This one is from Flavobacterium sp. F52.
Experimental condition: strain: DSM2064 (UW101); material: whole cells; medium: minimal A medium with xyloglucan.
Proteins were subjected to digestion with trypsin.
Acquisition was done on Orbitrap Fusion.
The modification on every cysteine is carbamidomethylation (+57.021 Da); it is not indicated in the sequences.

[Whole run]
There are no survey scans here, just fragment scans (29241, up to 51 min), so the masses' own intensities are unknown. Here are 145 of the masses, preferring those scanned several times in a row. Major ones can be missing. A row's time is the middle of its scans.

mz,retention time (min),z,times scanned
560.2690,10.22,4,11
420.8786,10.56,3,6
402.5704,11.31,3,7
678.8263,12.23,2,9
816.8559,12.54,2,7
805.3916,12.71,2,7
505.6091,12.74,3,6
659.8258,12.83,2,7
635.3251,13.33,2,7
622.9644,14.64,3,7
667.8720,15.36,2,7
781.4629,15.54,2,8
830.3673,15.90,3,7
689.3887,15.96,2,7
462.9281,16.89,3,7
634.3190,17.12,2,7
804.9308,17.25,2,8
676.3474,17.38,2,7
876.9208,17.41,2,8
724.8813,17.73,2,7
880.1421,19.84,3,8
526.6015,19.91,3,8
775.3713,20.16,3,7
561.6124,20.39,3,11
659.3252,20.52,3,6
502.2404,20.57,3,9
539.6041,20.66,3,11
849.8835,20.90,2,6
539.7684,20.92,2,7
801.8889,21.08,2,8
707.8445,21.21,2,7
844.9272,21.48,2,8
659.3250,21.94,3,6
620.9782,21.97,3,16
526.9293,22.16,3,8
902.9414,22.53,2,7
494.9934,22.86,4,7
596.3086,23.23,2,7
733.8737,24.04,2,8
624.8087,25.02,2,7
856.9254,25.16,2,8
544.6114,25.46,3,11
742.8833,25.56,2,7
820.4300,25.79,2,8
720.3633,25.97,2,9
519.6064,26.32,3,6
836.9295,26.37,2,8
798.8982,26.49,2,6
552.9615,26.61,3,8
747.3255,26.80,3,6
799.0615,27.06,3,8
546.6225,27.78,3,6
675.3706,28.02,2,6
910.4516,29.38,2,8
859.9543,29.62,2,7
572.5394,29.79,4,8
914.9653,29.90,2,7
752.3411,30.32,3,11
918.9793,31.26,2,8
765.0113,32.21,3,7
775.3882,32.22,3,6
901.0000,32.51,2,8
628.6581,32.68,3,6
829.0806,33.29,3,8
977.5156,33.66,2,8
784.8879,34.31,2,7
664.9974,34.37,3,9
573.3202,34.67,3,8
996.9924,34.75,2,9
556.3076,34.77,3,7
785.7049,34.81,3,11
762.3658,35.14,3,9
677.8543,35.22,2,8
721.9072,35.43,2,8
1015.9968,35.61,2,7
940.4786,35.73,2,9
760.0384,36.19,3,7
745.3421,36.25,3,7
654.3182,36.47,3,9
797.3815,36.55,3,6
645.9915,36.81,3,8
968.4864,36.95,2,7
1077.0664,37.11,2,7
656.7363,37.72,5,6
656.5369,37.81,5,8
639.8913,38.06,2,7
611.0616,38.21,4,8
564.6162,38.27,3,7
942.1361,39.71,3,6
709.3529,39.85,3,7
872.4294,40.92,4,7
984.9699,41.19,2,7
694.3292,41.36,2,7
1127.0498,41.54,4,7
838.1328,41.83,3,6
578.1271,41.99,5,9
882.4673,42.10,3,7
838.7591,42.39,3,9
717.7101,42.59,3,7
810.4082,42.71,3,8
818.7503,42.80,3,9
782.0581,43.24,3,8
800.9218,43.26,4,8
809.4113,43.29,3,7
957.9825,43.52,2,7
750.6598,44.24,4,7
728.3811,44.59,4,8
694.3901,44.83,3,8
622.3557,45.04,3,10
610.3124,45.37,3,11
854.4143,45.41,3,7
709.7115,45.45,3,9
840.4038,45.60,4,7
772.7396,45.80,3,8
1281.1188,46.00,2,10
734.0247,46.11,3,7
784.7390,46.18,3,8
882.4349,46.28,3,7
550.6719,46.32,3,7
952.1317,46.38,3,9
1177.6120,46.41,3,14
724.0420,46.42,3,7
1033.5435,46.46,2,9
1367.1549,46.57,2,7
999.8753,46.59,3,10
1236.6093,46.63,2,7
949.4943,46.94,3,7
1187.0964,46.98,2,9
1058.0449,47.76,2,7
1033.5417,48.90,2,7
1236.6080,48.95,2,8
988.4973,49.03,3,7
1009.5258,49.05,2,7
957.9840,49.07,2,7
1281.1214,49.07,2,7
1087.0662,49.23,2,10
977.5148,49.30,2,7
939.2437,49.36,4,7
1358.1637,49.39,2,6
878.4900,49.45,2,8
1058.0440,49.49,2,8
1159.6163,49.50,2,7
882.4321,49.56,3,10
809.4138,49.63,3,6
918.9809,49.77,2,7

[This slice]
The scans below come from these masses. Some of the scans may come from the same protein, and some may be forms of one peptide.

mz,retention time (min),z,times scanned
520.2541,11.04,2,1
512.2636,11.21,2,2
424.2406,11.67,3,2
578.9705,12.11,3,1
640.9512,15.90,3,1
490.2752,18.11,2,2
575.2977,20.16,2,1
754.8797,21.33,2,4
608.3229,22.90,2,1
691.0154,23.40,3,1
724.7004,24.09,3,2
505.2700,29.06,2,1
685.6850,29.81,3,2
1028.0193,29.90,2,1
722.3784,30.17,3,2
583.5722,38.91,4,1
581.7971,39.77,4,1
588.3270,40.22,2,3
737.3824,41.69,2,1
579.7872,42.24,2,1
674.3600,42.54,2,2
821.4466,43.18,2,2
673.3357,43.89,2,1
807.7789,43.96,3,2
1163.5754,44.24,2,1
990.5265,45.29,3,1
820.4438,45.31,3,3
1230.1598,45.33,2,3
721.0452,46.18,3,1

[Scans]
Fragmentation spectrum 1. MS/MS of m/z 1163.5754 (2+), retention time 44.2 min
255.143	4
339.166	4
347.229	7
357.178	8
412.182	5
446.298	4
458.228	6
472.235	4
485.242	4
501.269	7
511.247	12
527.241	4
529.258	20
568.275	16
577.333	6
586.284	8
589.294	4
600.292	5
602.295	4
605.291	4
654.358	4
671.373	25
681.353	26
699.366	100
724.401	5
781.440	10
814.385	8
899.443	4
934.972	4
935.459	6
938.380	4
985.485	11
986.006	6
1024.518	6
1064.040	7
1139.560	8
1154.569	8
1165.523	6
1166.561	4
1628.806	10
Assigned peaks: no assignments
Rank 1: no confident match
Some peaks fit a peptide that may have been co-isolated: EAGVTAGLPDYINGWGFMVVTK [z=2] - 347.229: y3; 357.178: b4; 446.298: y4; 458.228: b5; 529.258: b6; 586.284: b7; 699.366: b8

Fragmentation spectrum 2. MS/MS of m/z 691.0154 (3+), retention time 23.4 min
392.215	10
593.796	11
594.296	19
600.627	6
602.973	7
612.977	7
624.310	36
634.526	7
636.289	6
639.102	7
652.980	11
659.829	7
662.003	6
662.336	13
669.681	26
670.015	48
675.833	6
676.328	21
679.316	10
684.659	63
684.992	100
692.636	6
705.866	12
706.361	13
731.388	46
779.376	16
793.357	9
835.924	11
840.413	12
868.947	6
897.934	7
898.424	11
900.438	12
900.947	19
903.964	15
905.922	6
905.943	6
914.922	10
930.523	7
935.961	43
Assigned peaks: 392.215: y4; 731.388: y7 +PEI; 930.523: y9 +AK; 705.866: y13(2+); 779.376: y14(2+) +M(ox); 835.924: y15(2+) +L; 900.438: y16(2+) +E; 600.627: y16(3+); 935.961: y17(2+) +A; 624.310: y17(3+); 662.003: y18(3+) +L; 840.413: b15(2+); 903.964: y17-64(2+); 669.681: parent-64(3+); 662.336: y18(3+) isotope; 670.015: parent-64(3+) isotope; 706.361: y13(2+) isotope; 900.947: y16(2+) isotope
Rank 1: SLAELM(ox)HEDVAKPEITGSK (90%)

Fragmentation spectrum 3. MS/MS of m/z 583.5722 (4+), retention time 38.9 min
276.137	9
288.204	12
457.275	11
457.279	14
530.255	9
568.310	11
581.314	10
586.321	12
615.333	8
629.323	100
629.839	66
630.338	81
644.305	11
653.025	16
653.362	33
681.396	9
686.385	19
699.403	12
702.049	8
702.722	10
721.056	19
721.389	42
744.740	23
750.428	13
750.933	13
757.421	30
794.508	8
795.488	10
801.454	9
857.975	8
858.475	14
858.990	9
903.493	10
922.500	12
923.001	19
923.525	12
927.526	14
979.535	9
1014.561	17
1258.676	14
Assigned peaks: 288.204: y2 +IR; 629.323: y5 +PDE; 757.421: y6 +K; 927.526: y8 +GI; 1014.561: y9 +S; 581.314: y10(2+) +F; 1258.676: y11 +P; 629.839: y11(2+); 686.385: y12(2+) +I; 750.428: y13(2+) +K; 857.975: y15(2+) +NT; 922.500: y16(2+) +E; 615.333: y16(3+); 653.025: y17(3+) +L; 702.049: y18(3+) +F; 721.056: y19(3+) +G; 744.740: y20(3+) +A; 457.275: int NTKI; 630.338: y11(2+) isotope; 653.362: y17(3+) isotope; 721.389: y19(3+) isotope; 750.933: y13(2+) isotope; 858.475: y15(2+) isotope; 923.001: y16(2+) isotope
Rank 1: VAGFLENTKIPFSGIKPDEIR (99%)

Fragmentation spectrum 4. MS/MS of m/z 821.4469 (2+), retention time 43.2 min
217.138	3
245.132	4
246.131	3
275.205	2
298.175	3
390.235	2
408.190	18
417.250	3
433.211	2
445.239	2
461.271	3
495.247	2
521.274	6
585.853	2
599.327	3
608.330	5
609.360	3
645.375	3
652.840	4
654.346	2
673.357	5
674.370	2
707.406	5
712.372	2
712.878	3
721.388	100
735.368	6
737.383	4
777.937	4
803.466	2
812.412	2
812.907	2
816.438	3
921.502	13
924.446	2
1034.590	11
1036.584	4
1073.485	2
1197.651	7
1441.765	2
Assigned peaks: 275.205: y2 +KK; 390.235: y3 +D; 461.271: y4 +A; 608.330: y5 +F; 707.406: y6 +V; 921.502: y8 +VD; 1034.590: y9 +I; 1197.651: y10 +Y; 599.327: y10(2+); 1441.765: y12 +PF; 777.937: y13(2+) +L; 298.175: b3 +SLP; 445.239: b4 +F; 721.388: b6 +YI; 712.372: y12-18(2+); 712.878: y12-17(2+); 417.250: a4; 408.190: int PFY; 521.274: int LPFY; 735.368: int PFYIVD
Rank 1: SLPFYIVDVFADKK (99%)
Source protein: Trans-2,3-dihydro-3-hydroxyanthranilate isomerase (phzF, A0AAC9GGK6, Flavobacterium anhuiense)

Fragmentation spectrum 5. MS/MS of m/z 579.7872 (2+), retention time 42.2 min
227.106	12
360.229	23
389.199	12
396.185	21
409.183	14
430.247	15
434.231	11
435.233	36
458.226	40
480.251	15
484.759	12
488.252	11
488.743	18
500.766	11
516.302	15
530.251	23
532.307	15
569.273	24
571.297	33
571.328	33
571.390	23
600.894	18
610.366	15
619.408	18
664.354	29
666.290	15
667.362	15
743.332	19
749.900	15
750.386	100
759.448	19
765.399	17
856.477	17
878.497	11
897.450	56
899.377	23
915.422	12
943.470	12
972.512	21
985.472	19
Assigned peaks: 750.386: y6; 897.450: y7 +F; 409.183: b3 +NFF
Rank 1: NFFSNLFNR (90%)

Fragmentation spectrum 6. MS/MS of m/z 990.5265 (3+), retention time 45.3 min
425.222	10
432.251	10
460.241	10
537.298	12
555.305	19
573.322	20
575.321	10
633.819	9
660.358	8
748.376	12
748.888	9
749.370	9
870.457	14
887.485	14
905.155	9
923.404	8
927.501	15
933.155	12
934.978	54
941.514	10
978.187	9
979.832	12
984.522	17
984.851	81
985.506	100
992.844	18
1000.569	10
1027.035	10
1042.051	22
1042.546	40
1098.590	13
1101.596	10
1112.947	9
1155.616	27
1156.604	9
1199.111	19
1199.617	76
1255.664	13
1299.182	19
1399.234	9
Assigned peaks: 575.321: y5; 748.376: y14(2+); 934.978: y17(2+) +PYL; 985.506: y18(2+) +T; 1042.051: y19(2+) +L; 1098.590: y20(2+) +I; 1155.616: y21(2+) +N; 1199.111: y22(2+) +S; 1255.664: y23(2+) +I; 1299.182: y24(2+) +S; 1399.234: y26(2+) +SL; 460.241: b5; 573.322: b6 +I; 660.358: b7 +S; 887.485: b9 +NI; 1000.569: b10 +L; 1101.596: b11 +T; 870.457: b16(2+); 1027.035: b19(2+) +IAE; 555.305: b6-18; 984.522: parent-18(3+); 984.851: parent-17(3+); 1042.546: y19(2+) isotope
Rank 1: TASLSISNILTPYLHQIAEDGGIESAIR (90%)
Source protein: alanine dehydrogenase (SAMN02927916_2078, A0ABY0LNL3, Flavobacterium anhuiense)

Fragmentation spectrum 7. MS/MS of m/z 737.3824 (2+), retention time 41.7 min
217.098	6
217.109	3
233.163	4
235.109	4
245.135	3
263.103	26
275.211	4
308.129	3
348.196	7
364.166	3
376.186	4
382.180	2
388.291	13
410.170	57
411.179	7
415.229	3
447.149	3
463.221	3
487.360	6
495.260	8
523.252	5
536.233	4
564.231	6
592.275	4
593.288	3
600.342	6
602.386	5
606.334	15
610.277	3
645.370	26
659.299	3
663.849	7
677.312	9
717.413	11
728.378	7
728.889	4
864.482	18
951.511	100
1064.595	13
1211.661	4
Assigned peaks: 388.291: y3 +IKK; 487.360: y4 +V; 602.386: y5 +D; 717.413: y6 +D; 864.482: y7 +F; 951.511: y8 +S; 1064.595: y9 +I; 1211.661: y10 +F; 606.334: y10(2+); 663.849: y11(2+) +D; 263.103: b2 +FD; 410.170: b3 +F; 523.252: b4 +I; 592.275: b5-18; 235.109: a2; 382.180: a3; 495.260: a4; 728.378: parent-18(2+); 376.186: int DFI; 463.221: int DFIS
Rank 1: FDFISFDDVIKK (50%) / FDFISFDDVLKK (50%)
Leucine and isoleucine cannot be told apart here.
Source protein: Uridylate kinase (pyrH, A0AAC9GHZ7, Flavobacterium anhuiense)

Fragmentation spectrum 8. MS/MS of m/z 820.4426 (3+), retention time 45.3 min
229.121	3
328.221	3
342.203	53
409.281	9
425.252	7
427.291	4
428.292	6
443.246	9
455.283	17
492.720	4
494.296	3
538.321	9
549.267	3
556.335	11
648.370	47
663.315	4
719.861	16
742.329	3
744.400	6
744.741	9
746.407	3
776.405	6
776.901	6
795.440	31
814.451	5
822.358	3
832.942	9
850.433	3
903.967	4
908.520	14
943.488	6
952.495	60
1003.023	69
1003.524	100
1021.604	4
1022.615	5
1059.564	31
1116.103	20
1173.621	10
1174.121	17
Assigned peaks: 494.296: y4; 648.370: y6 +PG; 795.440: y7 +F; 908.520: y8 +L; 1021.604: y9 +I; 903.967: y15(2+); 952.495: y16(2+) +P; 1003.023: y17(2+) +T; 1059.564: y18(2+) +I; 1116.103: y19(2+) +L; 1173.621: y20(2+) +D; 229.121: b2 +ID; 342.203: b3 +L; 455.283: b4 +I; 556.335: b5 +T; 719.861: b12(2+); 776.405: b13(2+) +I; 832.942: b14(2+) +L; 943.488: y16-18(2+); 538.321: b5-18; 427.291: a4; 814.451: parent-18(3+); 328.221: int LIT; 443.246: int DLIT; 776.901: b13(2+) isotope; 1003.524: y17(2+) isotope; 1022.615: y9 isotope; 1174.121: y20(2+) isotope
Rank 1: IDLITPNYHEIEILFPGFISK (99%)

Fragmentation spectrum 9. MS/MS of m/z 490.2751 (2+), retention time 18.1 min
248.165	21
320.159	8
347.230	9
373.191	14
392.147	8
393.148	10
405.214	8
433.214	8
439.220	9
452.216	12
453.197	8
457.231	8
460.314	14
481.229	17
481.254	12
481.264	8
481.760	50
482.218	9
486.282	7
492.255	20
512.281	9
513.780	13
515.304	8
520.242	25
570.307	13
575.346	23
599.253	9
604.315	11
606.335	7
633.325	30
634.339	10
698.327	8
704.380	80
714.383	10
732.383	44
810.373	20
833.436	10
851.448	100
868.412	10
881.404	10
Assigned peaks: 248.165: y2 +TK; 347.230: y3 +V; 460.314: y4 +L; 575.346: y5 +D; 704.380: y6 +E; 851.448: y7 +F; 405.214: b3 +KFE; 520.242: b4 +D; 633.325: b5 +L; 732.383: b6 +V; 833.436: b7 +T; 714.383: b6-18; 481.264: parent-18(2+); 481.760: parent-17(2+); 392.147: int FED; 457.231: int EDLV
Rank 1: KFEDLVTK (99%)

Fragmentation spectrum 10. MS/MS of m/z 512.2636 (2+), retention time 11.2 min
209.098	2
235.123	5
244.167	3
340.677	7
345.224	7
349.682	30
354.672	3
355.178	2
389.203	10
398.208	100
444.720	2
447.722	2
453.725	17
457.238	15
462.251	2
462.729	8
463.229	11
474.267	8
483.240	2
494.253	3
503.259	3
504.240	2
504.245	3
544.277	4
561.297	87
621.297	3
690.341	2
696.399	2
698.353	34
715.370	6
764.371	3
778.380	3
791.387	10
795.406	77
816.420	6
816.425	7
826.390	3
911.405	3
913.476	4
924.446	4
Assigned peaks: 345.224: y3 +GLR; 474.267: y4 +E; 561.297: y5 +S; 698.353: y6 +H; 349.682: y6(2+); 795.406: y7 +P; 398.208: y7(2+); 924.446: y8 +E; 462.729: y8(2+); 463.229: b4; 457.238: y4-17; 340.677: y6-18(2+); 778.380: y7-17; 389.203: y7-18(2+); 453.725: y8-18(2+); 503.259: parent-18(2+); 621.297: int PHSEGL
Rank 1: VEPHSEGLR (99%)

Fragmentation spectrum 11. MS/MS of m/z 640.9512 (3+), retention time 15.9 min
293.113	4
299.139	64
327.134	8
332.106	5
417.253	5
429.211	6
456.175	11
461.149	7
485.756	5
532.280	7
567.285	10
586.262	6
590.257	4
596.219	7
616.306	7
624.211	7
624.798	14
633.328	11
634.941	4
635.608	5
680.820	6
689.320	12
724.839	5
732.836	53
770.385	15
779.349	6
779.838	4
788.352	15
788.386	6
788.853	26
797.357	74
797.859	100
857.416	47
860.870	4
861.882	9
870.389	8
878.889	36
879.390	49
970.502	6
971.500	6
Assigned peaks: 417.253: y3 +NKR; 532.280: y4 +D; 633.328: y5 +T; 770.385: y6 +H; 857.416: y7 +S; 429.211: y7(2+); 970.502: y8 +I; 485.756: y8(2+); 567.285: y9(2+) +Y; 624.798: y10(2+) +D; 689.320: y11(2+) +E; 732.836: y12(2+) +S; 797.357: y13(2+) +E; 878.889: y14(2+) +Y; 586.262: y14(3+); 327.134: b2 +YY; 456.175: b3 +E; 616.306: y5-17; 788.352: y13-18(2+); 299.139: a2; 634.941: parent-17(3+); 293.113: int YE; 332.106: int SED; 461.149: int ESED; 788.853: y13-18(2+) isotope; 797.859: y13(2+) isotope; 879.390: y14(2+) isotope; 971.500: y8 isotope
Rank 1: YYESEDYISHTDNKR isolated at M+1 (90%)
Source protein: Ubiquinone biosynthesis O-methyltransferase (ubiG_1, A0AAC9GHW6, Flavobacterium anhuiense)

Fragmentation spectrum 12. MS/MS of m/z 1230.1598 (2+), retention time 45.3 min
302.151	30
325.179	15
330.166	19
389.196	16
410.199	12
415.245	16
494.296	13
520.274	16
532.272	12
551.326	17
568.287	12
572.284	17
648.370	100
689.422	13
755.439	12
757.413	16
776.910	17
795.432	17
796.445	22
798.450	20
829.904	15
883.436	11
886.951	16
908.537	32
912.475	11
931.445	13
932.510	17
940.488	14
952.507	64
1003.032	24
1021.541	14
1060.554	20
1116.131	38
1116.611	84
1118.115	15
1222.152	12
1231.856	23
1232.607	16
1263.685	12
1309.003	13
Same neutral mass as scan 8, in a different charge state and at about the same time. The peaks in common include scan 8's y4, y6, y7, y8, y16(2+) and y17(2+).
Assigned peaks: 494.296: y4; 551.326: y5 +G; 648.370: y6 +P; 795.432: y7 +F; 908.537: y8 +L; 952.507: y16(2+); 1003.032: y17(2+) +T; 1116.131: y19(2+) +LI; 912.475: b8-18; 302.151: int FPG
Rank 1: IDLITPNYHEIEILFPGFISK (90%)

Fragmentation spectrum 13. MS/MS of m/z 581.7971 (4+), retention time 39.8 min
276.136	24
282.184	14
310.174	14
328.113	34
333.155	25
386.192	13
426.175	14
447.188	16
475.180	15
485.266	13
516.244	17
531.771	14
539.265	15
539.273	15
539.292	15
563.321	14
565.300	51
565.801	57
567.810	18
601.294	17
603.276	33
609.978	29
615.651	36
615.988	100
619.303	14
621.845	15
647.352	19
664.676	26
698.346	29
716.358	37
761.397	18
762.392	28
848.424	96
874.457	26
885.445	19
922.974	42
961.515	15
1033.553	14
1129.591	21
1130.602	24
Assigned peaks: 310.174: y2 +YK; 647.352: y5 +SHL; 761.397: y6 +N; 848.424: y7 +S; 961.515: y8 +I; 1129.591: y10 +PA; 565.300: y10(2+); 621.845: y11(2+) +L; 874.457: y15(2+); 922.974: y16(2+) +P; 615.651: y16(3+); 664.676: y17(3+) +F; 276.136: b2 +FQ; 333.155: b3 +G; 328.113: int PDD; 426.175: int SNSH; 475.180: int FPDD; 603.276: int PDDFK; 716.358: int PDDFKL; 565.801: y10(2+) isotope; 1130.602: y10 isotope
Rank 1: FQGFPDDFKLPAISNSHLYK (99%)

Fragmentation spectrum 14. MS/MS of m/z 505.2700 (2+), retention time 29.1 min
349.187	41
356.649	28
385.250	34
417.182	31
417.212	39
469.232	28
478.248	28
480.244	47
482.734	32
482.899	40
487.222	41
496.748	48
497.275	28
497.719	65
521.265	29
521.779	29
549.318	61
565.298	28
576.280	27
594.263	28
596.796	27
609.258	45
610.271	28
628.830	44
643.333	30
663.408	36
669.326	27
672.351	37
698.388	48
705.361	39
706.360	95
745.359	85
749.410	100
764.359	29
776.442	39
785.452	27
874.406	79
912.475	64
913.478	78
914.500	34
Assigned peaks: no assignments
Rank 1: no reliable match

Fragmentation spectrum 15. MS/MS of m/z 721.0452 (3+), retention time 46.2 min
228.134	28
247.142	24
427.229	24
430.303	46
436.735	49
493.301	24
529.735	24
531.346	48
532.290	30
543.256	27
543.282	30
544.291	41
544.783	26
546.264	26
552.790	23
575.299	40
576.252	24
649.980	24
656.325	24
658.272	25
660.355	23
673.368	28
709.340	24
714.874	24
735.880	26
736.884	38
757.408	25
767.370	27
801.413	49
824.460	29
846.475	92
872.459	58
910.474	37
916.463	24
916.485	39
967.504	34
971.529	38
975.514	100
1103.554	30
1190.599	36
Assigned peaks: 430.303: y4; 531.346: y5 +T; 846.475: y7 +WE; 975.514: y8 +E; 1103.554: y9 +Q; 1190.599: y10 +S; 427.229: b5; 673.368: b7 +FV; 801.413: b8 +Q; 872.459: b9 +A; 971.529: b10 +V; 543.282: y9-18(2+); 735.880: y13-18(2+); 916.463: y16-17(2+); 228.134: int VQ; 247.142: int FV
Rank 1: AAAVNFVQAVSQEWETLGIK (99%)

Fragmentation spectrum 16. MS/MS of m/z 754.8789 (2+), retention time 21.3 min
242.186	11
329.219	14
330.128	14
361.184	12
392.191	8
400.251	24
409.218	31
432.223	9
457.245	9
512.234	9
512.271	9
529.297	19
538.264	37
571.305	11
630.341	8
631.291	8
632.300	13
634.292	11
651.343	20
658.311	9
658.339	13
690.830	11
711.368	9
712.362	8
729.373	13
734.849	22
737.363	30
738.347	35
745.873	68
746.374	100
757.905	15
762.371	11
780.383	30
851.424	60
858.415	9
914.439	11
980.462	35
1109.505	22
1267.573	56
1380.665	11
Assigned peaks: 409.218: y3 +YAR; 538.264: y4 +E; 651.343: y5 +I; 780.383: y6 +E; 851.424: y7 +A; 980.462: y8 +E; 1109.505: y9 +E; 1267.573: y11 +SA; 634.292: y11(2+); 1380.665: y12 +L; 690.830: y12(2+); 242.186: b2 +KL; 329.219: b3 +S; 400.251: b4 +A; 529.297: b5 +E; 658.339: b6 +E; 729.373: b7 +A; 858.415: b8 +E; 632.300: b11(2+) +IEY; 392.191: y3-17; 762.371: y6-18; 512.271: b5-17; 711.368: b7-18; 630.341: a6; 745.873: parent-18(2+); 746.374: parent-17(2+); 330.128: int AEE
Rank 1: KLSAEEAEIEYAR (99%)

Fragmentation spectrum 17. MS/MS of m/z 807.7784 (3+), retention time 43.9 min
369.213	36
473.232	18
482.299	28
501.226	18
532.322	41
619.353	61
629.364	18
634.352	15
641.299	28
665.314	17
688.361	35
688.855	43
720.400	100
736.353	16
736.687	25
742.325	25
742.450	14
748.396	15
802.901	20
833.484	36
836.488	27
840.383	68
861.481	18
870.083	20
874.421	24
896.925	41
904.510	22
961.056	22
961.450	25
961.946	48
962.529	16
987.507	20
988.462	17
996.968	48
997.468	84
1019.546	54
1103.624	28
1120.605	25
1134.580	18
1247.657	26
Assigned peaks: 836.488: y8; 904.510: y16(2+); 961.056: y17(2+) +I; 1103.624: y20(2+) +GDI; 501.226: b5; 473.232: a5
Rank 1: SQGDIILDKPLYELGITGIFTK (60%)
Source protein: Hydroxymethylbilane synthase (hemC, A0AAC9GHR5, Flavobacterium anhuiense), if the peptide is right
Probable co-eluting peptide: SPAIIFIDEIDAVGR [z=2] - 369.213: b4; 482.299: b5; 629.364: b6; 742.450: b7; 874.421: y8; 987.507: y9; 1134.580: y10; 1247.657: y11

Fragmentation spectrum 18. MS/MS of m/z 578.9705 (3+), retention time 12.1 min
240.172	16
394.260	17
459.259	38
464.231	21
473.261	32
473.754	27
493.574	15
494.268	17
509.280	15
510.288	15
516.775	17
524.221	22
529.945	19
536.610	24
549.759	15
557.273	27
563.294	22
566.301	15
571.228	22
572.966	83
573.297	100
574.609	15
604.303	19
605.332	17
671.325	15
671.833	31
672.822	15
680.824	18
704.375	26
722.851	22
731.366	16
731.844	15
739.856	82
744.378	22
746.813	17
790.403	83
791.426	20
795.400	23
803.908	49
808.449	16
Assigned peaks: 604.303: y5; 790.403: y7 +SV; 464.231: y8(2+) +H; 557.273: y9(2+) +W; 671.325: y11(2+) +DL; 739.856: y12(2+) +H; 493.574: y12(3+); 803.908: y13(2+) +K; 394.260: b3 +KKH; 509.280: b4 +D; 808.449: b6 +LW; 473.261: b7(2+) +H; 516.775: b8(2+) +S; 566.301: b9(2+) +V; 744.378: b12(2+) +NQN; 795.400: y13-17(2+); 240.172: b2-17; 605.332: b5-17; 791.426: b6-17; 572.966: parent-18(3+); 573.297: parent-17(3+); 494.268: int KHDL
Rank 1: KKHDLWHSVNQNTK (99%)

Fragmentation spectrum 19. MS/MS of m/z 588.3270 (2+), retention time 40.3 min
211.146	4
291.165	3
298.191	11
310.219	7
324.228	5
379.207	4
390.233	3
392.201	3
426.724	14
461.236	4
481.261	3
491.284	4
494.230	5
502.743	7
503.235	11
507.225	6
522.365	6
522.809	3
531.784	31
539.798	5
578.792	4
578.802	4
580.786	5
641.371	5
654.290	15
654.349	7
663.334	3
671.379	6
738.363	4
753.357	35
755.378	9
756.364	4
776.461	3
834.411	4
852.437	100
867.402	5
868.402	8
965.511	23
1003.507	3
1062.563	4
Assigned peaks: 392.201: y3 +MNK; 507.225: y4 +D; 654.290: y5 +F; 753.357: y6 +V; 852.437: y7 +V; 426.724: y7(2+); 965.511: y8 +I; 1062.563: y9 +P; 531.784: y9(2+); 211.146: b2 +LP; 324.228: b3 +I; 522.365: b5 +VV; 834.411: y7-18; 461.236: int VVFD; 671.379: int PIVVFD
Rank 1: LPIVVFDMNK (99%)
Source protein: Uridylate kinase (pyrH, A0AAC9GHZ7, Flavobacterium anhuiense)

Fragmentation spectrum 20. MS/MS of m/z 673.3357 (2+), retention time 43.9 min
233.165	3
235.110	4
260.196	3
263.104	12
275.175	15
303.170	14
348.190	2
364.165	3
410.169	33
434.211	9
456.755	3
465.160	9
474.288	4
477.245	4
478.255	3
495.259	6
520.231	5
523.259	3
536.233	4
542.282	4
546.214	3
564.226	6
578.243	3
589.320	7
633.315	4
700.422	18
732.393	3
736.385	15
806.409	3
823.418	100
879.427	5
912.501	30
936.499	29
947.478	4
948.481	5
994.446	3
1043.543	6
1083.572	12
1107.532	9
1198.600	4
Assigned peaks: 260.196: y2 +IK; 474.288: y4 +DV; 589.320: y5 +D; 736.385: y6 +F; 823.418: y7 +S; 936.499: y8 +I; 1083.572: y9 +F; 542.282: y9(2+); 1198.600: y10 +D; 263.104: b2 +FD; 410.169: b3 +F; 523.259: b4 +I; 235.110: a2; 495.259: a4; 348.190: int FIS; 465.160: int SFDD
Rank 1: FDFISFDDVIK (50%) / FDFISFDDVLK (50%)
Leucine and isoleucine cannot be told apart here.
Source protein: Uridylate kinase (pyrH, A0AAC9GHZ7, Flavobacterium anhuiense)

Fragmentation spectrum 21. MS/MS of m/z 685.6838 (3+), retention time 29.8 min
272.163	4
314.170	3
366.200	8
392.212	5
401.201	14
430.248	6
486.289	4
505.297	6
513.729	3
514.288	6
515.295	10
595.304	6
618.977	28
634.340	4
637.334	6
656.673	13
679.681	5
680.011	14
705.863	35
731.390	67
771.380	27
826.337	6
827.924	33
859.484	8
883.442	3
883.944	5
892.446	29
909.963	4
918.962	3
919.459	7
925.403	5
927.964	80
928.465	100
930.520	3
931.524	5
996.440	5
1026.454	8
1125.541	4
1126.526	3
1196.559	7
Compared with scan 2, this peptide measures about 15.99 Da lighter. Shared peaks include scan 2's y4, y7, y9 and y13(2+). Shifted by that mass, divided by the ion's charge: scan 2's y14(2+) to 771.380, y15(2+) to 827.924, y16(2+) to 892.446, y16(3+) to 595.304, y17(2+) to 927.964.
Assigned peaks: 392.212: y4; 505.297: y5 +I; 634.340: y6 +E; 731.390: y7 +P; 366.200: y7(2+); 859.484: y8 +K; 430.248: y8(2+); 930.520: y9 +A; 515.295: y10(2+) +V; 637.334: y12(2+) +ED; 705.863: y13(2+) +H; 771.380: y14(2+) +M; 827.924: y15(2+) +L; 892.446: y16(2+) +E; 595.304: y16(3+); 927.964: y17(2+) +A; 618.977: y17(3+); 656.673: y18(3+) +L; 272.163: b3 +SLA; 401.201: b4 +E; 514.288: b5 +L; 1026.454: b9; 513.729: b9(2+); 1196.559: b11 +VA; 883.442: y16-18(2+); 918.962: y17-18(2+); 919.459: y17-17(2+); 486.289: a5; 679.681: parent-18(3+); 680.011: parent-17(3+); 314.170: int LAE; 883.944: y16-18(2+) isotope; 928.465: y17(2+) isotope
Rank 1: SLAELMHEDVAKPEITGSK (99%)

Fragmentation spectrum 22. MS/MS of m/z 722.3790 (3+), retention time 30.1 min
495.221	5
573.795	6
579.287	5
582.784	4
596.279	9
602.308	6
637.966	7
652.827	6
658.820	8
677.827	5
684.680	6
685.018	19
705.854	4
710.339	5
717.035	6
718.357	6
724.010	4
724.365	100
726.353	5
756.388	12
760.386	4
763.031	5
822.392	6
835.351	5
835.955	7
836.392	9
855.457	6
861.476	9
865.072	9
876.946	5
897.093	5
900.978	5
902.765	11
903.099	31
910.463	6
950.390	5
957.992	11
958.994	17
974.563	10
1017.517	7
Assigned peaks: 861.476: y8; 974.563: y9 +I; 835.955: y15(2+); 957.992: y17(2+) +DE; 684.680: y18(3+) +H; 495.221: b4; 835.351: b7 +PNE; 950.390: b8 +D; 596.279: b10(2+) +KL; 652.827: b11(2+) +I; 1017.517: y18-18(2+)
Rank 1: IHDEPNEDKLIAMQTVIAK (90%)
Source protein: Ribonuclease R (rnr, A0AAC9D122, Flavobacterium anhuiense)

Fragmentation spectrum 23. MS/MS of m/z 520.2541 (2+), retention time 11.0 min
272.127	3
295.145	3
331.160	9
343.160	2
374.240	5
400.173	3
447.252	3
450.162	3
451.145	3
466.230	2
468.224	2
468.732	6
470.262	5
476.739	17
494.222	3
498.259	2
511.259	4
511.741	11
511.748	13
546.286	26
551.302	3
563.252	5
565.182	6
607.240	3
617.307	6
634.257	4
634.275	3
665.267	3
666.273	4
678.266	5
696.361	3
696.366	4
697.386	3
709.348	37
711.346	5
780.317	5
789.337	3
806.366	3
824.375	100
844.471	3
Assigned peaks: 374.240: y3 +NIK; 546.286: y5 +GD; 709.348: y6 +Y; 824.375: y7 +D; 476.739: y8(2+) +K; 331.160: b3 +SKD; 494.222: b4 +Y; 666.273: b6 +GD; 780.317: b7 +N; 806.366: y7-18; 468.224: y8-17(2+); 466.230: a4; 511.741: parent-17(2+); 343.160: int DNI; 450.162: int YGDN; 451.145: int DYGD
Rank 1: SKDYGDNIK (95%)
Source protein: Gas vesicle protein (NU08_2540, A0A444VYC1, Flavobacterium anhuiense)

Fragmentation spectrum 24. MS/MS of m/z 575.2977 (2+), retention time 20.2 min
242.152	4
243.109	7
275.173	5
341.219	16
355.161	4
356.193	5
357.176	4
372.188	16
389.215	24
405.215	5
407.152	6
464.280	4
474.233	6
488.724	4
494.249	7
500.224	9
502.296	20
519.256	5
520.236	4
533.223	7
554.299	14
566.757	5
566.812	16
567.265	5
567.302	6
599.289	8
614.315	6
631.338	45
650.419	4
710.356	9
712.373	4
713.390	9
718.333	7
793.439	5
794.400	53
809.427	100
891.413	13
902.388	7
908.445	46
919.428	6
Assigned peaks: 275.173: y2 +QK; 389.215: y3 +N; 502.296: y4 +I; 631.338: y5 +E; 794.400: y6 +Y; 908.445: y7 +N; 242.152: b3 +AGL; 356.193: b4 +N; 519.256: b5 +Y; 372.188: y3-17; 614.315: y5-17; 891.413: y7-17; 243.109: int NQ; 357.176: int EIN; 407.152: int NYE
Rank 1: AGLNYEINQK (99%)
Probable co-eluting peptide: SHFQPIVPPK [z=2] - 341.219: y3; 500.224: b4; 650.419: y6; 710.356: b6; 809.427: b7

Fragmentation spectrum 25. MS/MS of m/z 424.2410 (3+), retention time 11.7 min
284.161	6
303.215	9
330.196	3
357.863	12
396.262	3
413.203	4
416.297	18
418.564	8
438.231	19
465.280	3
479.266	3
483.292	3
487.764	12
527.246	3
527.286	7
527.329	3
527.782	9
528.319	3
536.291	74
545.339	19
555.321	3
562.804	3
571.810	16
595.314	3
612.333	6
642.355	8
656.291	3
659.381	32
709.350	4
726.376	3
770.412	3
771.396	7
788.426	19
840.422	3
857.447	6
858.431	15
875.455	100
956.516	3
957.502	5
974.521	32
Assigned peaks: 303.215: y2 +KR; 416.297: y3 +L; 545.339: y4 +E; 659.381: y5 +N; 330.196: y5(2+); 788.426: y6 +E; 875.455: y7 +S; 438.231: y7(2+); 974.521: y8 +V; 487.764: y8(2+); 536.291: y9(2+) +P; 357.863: y9(3+); 571.810: y10(2+) +A; 396.262: b4; 483.292: b5 +S; 612.333: b6 +E; 726.376: b7 +N; 527.329: y4-18; 642.355: y5-17; 770.412: y6-18; 771.396: y6-17; 857.447: y7-18; 858.431: y7-17; 956.516: y8-18; 957.502: y8-17; 527.286: y9-18(2+); 527.782: y9-17(2+); 562.804: y10-18(2+); 465.280: b5-18; 709.350: b7-17; 418.564: parent-17(3+); 284.161: int PVS; 413.203: int PVSE; 527.246: int PVSEN; 656.291: int PVSENE
Rank 1: KAPVSENELKR (99%)
Source protein: Peptidase S8/S53 subtilisin kexin sedolisin (NU08_0788, A0A444W2W2, Flavobacterium anhuiense)

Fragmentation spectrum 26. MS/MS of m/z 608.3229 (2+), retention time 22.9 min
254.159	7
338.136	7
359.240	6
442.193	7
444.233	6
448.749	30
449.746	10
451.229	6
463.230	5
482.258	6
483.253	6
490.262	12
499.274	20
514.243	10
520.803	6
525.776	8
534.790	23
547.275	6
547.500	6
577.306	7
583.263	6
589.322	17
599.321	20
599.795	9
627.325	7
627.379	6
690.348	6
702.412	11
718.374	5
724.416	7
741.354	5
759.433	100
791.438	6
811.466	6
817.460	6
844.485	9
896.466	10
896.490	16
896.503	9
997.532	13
Assigned peaks: 359.240: y3 +ALR; 589.322: y5 +TE; 702.412: y6 +L; 759.433: y7 +G; 896.490: y8 +H; 448.749: y8(2+); 997.532: y9 +T; 499.274: y9(2+); 534.790: y10(2+) +A; 514.243: b5; 627.325: b6 +L; 490.262: y9-18(2+); 599.321: parent-18(2+)
Rank 1: FATHGLTEALR (99%)

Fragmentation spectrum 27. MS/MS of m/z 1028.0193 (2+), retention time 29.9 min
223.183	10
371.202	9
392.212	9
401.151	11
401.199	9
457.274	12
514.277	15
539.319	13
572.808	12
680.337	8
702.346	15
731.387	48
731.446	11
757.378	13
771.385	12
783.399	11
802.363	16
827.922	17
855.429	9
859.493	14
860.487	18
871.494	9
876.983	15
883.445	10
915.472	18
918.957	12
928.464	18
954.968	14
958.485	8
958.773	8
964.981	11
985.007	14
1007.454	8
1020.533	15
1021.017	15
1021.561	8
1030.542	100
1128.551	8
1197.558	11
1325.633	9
Same neutral mass as scan 21, at another charge and at about the same time. The peaks in common include that scan's b4, b5, y4, y7, y8, y14(2+) and y15(2+).
Assigned peaks: 392.212: y4; 731.387: y7 +PEI; 859.493: y8 +K; 572.808: y11(2+) +DVA; 771.385: y14(2+) +MHE; 827.922: y15(2+) +L; 401.199: b4; 514.277: b5 +L; 954.968: b18(2+); 883.445: y16-18(2+); 918.957: y17-18(2+); 702.346: b13-18(2+)
Rank 1: SLAELMHEDVAKPEITGSK (90%)

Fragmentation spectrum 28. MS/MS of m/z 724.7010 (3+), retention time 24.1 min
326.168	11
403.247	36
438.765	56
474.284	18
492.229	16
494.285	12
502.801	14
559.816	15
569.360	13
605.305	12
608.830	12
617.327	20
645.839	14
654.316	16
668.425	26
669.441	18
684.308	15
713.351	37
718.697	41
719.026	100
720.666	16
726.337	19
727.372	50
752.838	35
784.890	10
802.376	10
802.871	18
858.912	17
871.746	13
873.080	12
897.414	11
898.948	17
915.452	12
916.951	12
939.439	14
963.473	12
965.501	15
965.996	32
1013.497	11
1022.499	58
Assigned peaks: 492.229: y4; 605.305: y5 +I; 939.439: y8 +GYN; 684.308: y13(2+); 752.838: y14(2+) +H; 802.376: y15(2+) +V; 858.912: y16(2+) +I; 915.452: y17(2+) +L; 1022.499: y19(2+) +DV; 569.360: b5; 668.425: b6 +V; 403.247: b7(2+) +H; 438.765: b8(2+) +A; 474.284: b9(2+) +A; 502.801: b10(2+) +G; 559.816: b11(2+) +N; 617.327: b12(2+) +D; 645.839: b13(2+) +G; 727.372: b14(2+) +Y; 1013.497: b19(2+); 326.168: b3-17; 494.285: b10-17(2+); 608.830: b12-17(2+); 718.697: parent-18(3+); 719.026: parent-17(3+); 802.871: y15(2+) isotope
Rank 1: KDVLIVHAAGNDGYNIDETK (99%)
Source protein: Peptidase S8/S53 subtilisin kexin sedolisin (NU08_0788, A0A444W2W2, Flavobacterium anhuiense)

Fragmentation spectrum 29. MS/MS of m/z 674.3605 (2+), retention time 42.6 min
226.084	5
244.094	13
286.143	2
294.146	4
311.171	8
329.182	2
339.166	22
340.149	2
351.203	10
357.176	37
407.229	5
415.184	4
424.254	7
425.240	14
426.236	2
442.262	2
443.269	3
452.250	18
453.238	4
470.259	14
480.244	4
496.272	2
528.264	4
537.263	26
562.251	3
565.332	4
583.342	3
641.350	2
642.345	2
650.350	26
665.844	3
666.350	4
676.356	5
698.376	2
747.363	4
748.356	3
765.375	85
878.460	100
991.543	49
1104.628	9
Assigned peaks: 351.203: y3 +FGK; 480.244: y4 +E; 537.263: y5 +G; 650.350: y6 +L; 765.375: y7 +D; 878.460: y8 +I; 991.543: y9 +L; 496.272: y9(2+); 1104.628: y10 +L; 244.094: b2 +EN; 357.176: b3 +L; 470.259: b4 +L; 583.342: b5 +I; 698.376: b6 +D; 747.363: y7-18; 748.356: y7-17; 226.084: b2-18; 339.166: b3-18; 340.149: b3-17; 452.250: b4-18; 453.238: b4-17; 565.332: b5-18; 329.182: a3; 442.262: a4; 665.844: parent-17(2+); 415.184: int DLGE; 666.350: parent-17(2+) isotope
Rank 1: ENLLIDLGEFGK (99%)

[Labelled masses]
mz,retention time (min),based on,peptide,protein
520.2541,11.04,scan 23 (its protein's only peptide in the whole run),SKDYGDNIK,Gas vesicle protein (A0A444VYC1) (rests on one peptide)
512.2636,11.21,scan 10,VEPHSEGLR,-
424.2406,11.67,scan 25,KAPVSENELKR,Peptidase S8/S53 subtilisin kexin sedolisin (A0A444W2W2)
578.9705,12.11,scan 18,KKHDLWHSVNQNTK,-
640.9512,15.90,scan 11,YYESEDYISHTDNKR isolated at M+1,Ubiquinone biosynthesis O-methyltransferase (A0AAC9GHW6)
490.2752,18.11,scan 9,KFEDLVTK,-
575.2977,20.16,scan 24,AGLNYEINQK,-
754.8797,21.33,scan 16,KLSAEEAEIEYAR,-
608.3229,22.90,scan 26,FATHGLTEALR,-
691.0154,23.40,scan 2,SLAELM(ox)HEDVAKPEITGSK,-
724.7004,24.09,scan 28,KDVLIVHAAGNDGYNIDETK,Peptidase S8/S53 subtilisin kexin sedolisin (A0A444W2W2)
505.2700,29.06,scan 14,unknown,-
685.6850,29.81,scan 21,SLAELMHEDVAKPEITGSK,-
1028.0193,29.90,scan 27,SLAELMHEDVAKPEITGSK,-
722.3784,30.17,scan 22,IHDEPNEDKLIAMQTVIAK,rnr
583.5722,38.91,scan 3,VAGFLENTKIPFSGIKPDEIR,-
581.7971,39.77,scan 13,FQGFPDDFKLPAISNSHLYK,-
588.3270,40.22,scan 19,LPIVVFDMNK,pyrH
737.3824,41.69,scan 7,FDFISFDDVIKK (I or L uncertain),pyrH
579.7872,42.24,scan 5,NFFSNLFNR,-
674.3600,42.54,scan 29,ENLLIDLGEFGK,-
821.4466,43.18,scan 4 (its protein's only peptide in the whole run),SLPFYIVDVFADKK,phzF (rests on one peptide)
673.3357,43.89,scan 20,FDFISFDDVIK (I or L uncertain),pyrH
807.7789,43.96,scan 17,SQGDIILDKPLYELGITGIFTK (uncertain),"hemC, if the peptide is right"
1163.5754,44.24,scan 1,unknown,-
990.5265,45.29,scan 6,TASLSISNILTPYLHQIAEDGGIESAIR,alanine dehydrogenase (A0ABY0LNL3)
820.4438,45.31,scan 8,IDLITPNYHEIEILFPGFISK,-
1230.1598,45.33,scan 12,IDLITPNYHEIEILFPGFISK,-
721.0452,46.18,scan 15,AAAVNFVQAVSQEWETLGIK,-

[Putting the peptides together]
- Scans 7, 19 and 20: 3 peptides of Uridylate kinase (pyrH, A0AAC9GHZ7, Flavobacterium anhuiense). These scans cover residues 178-189 and 207-216 of its 235 residues.
- Scans 25 and 28: 2 peptides of Peptidase S8/S53 subtilisin kexin sedolisin (NU08_0788, A0A444W2W2, Flavobacterium anhuiense). These scans cover residues 44-54 and 373-392 of its 544 residues.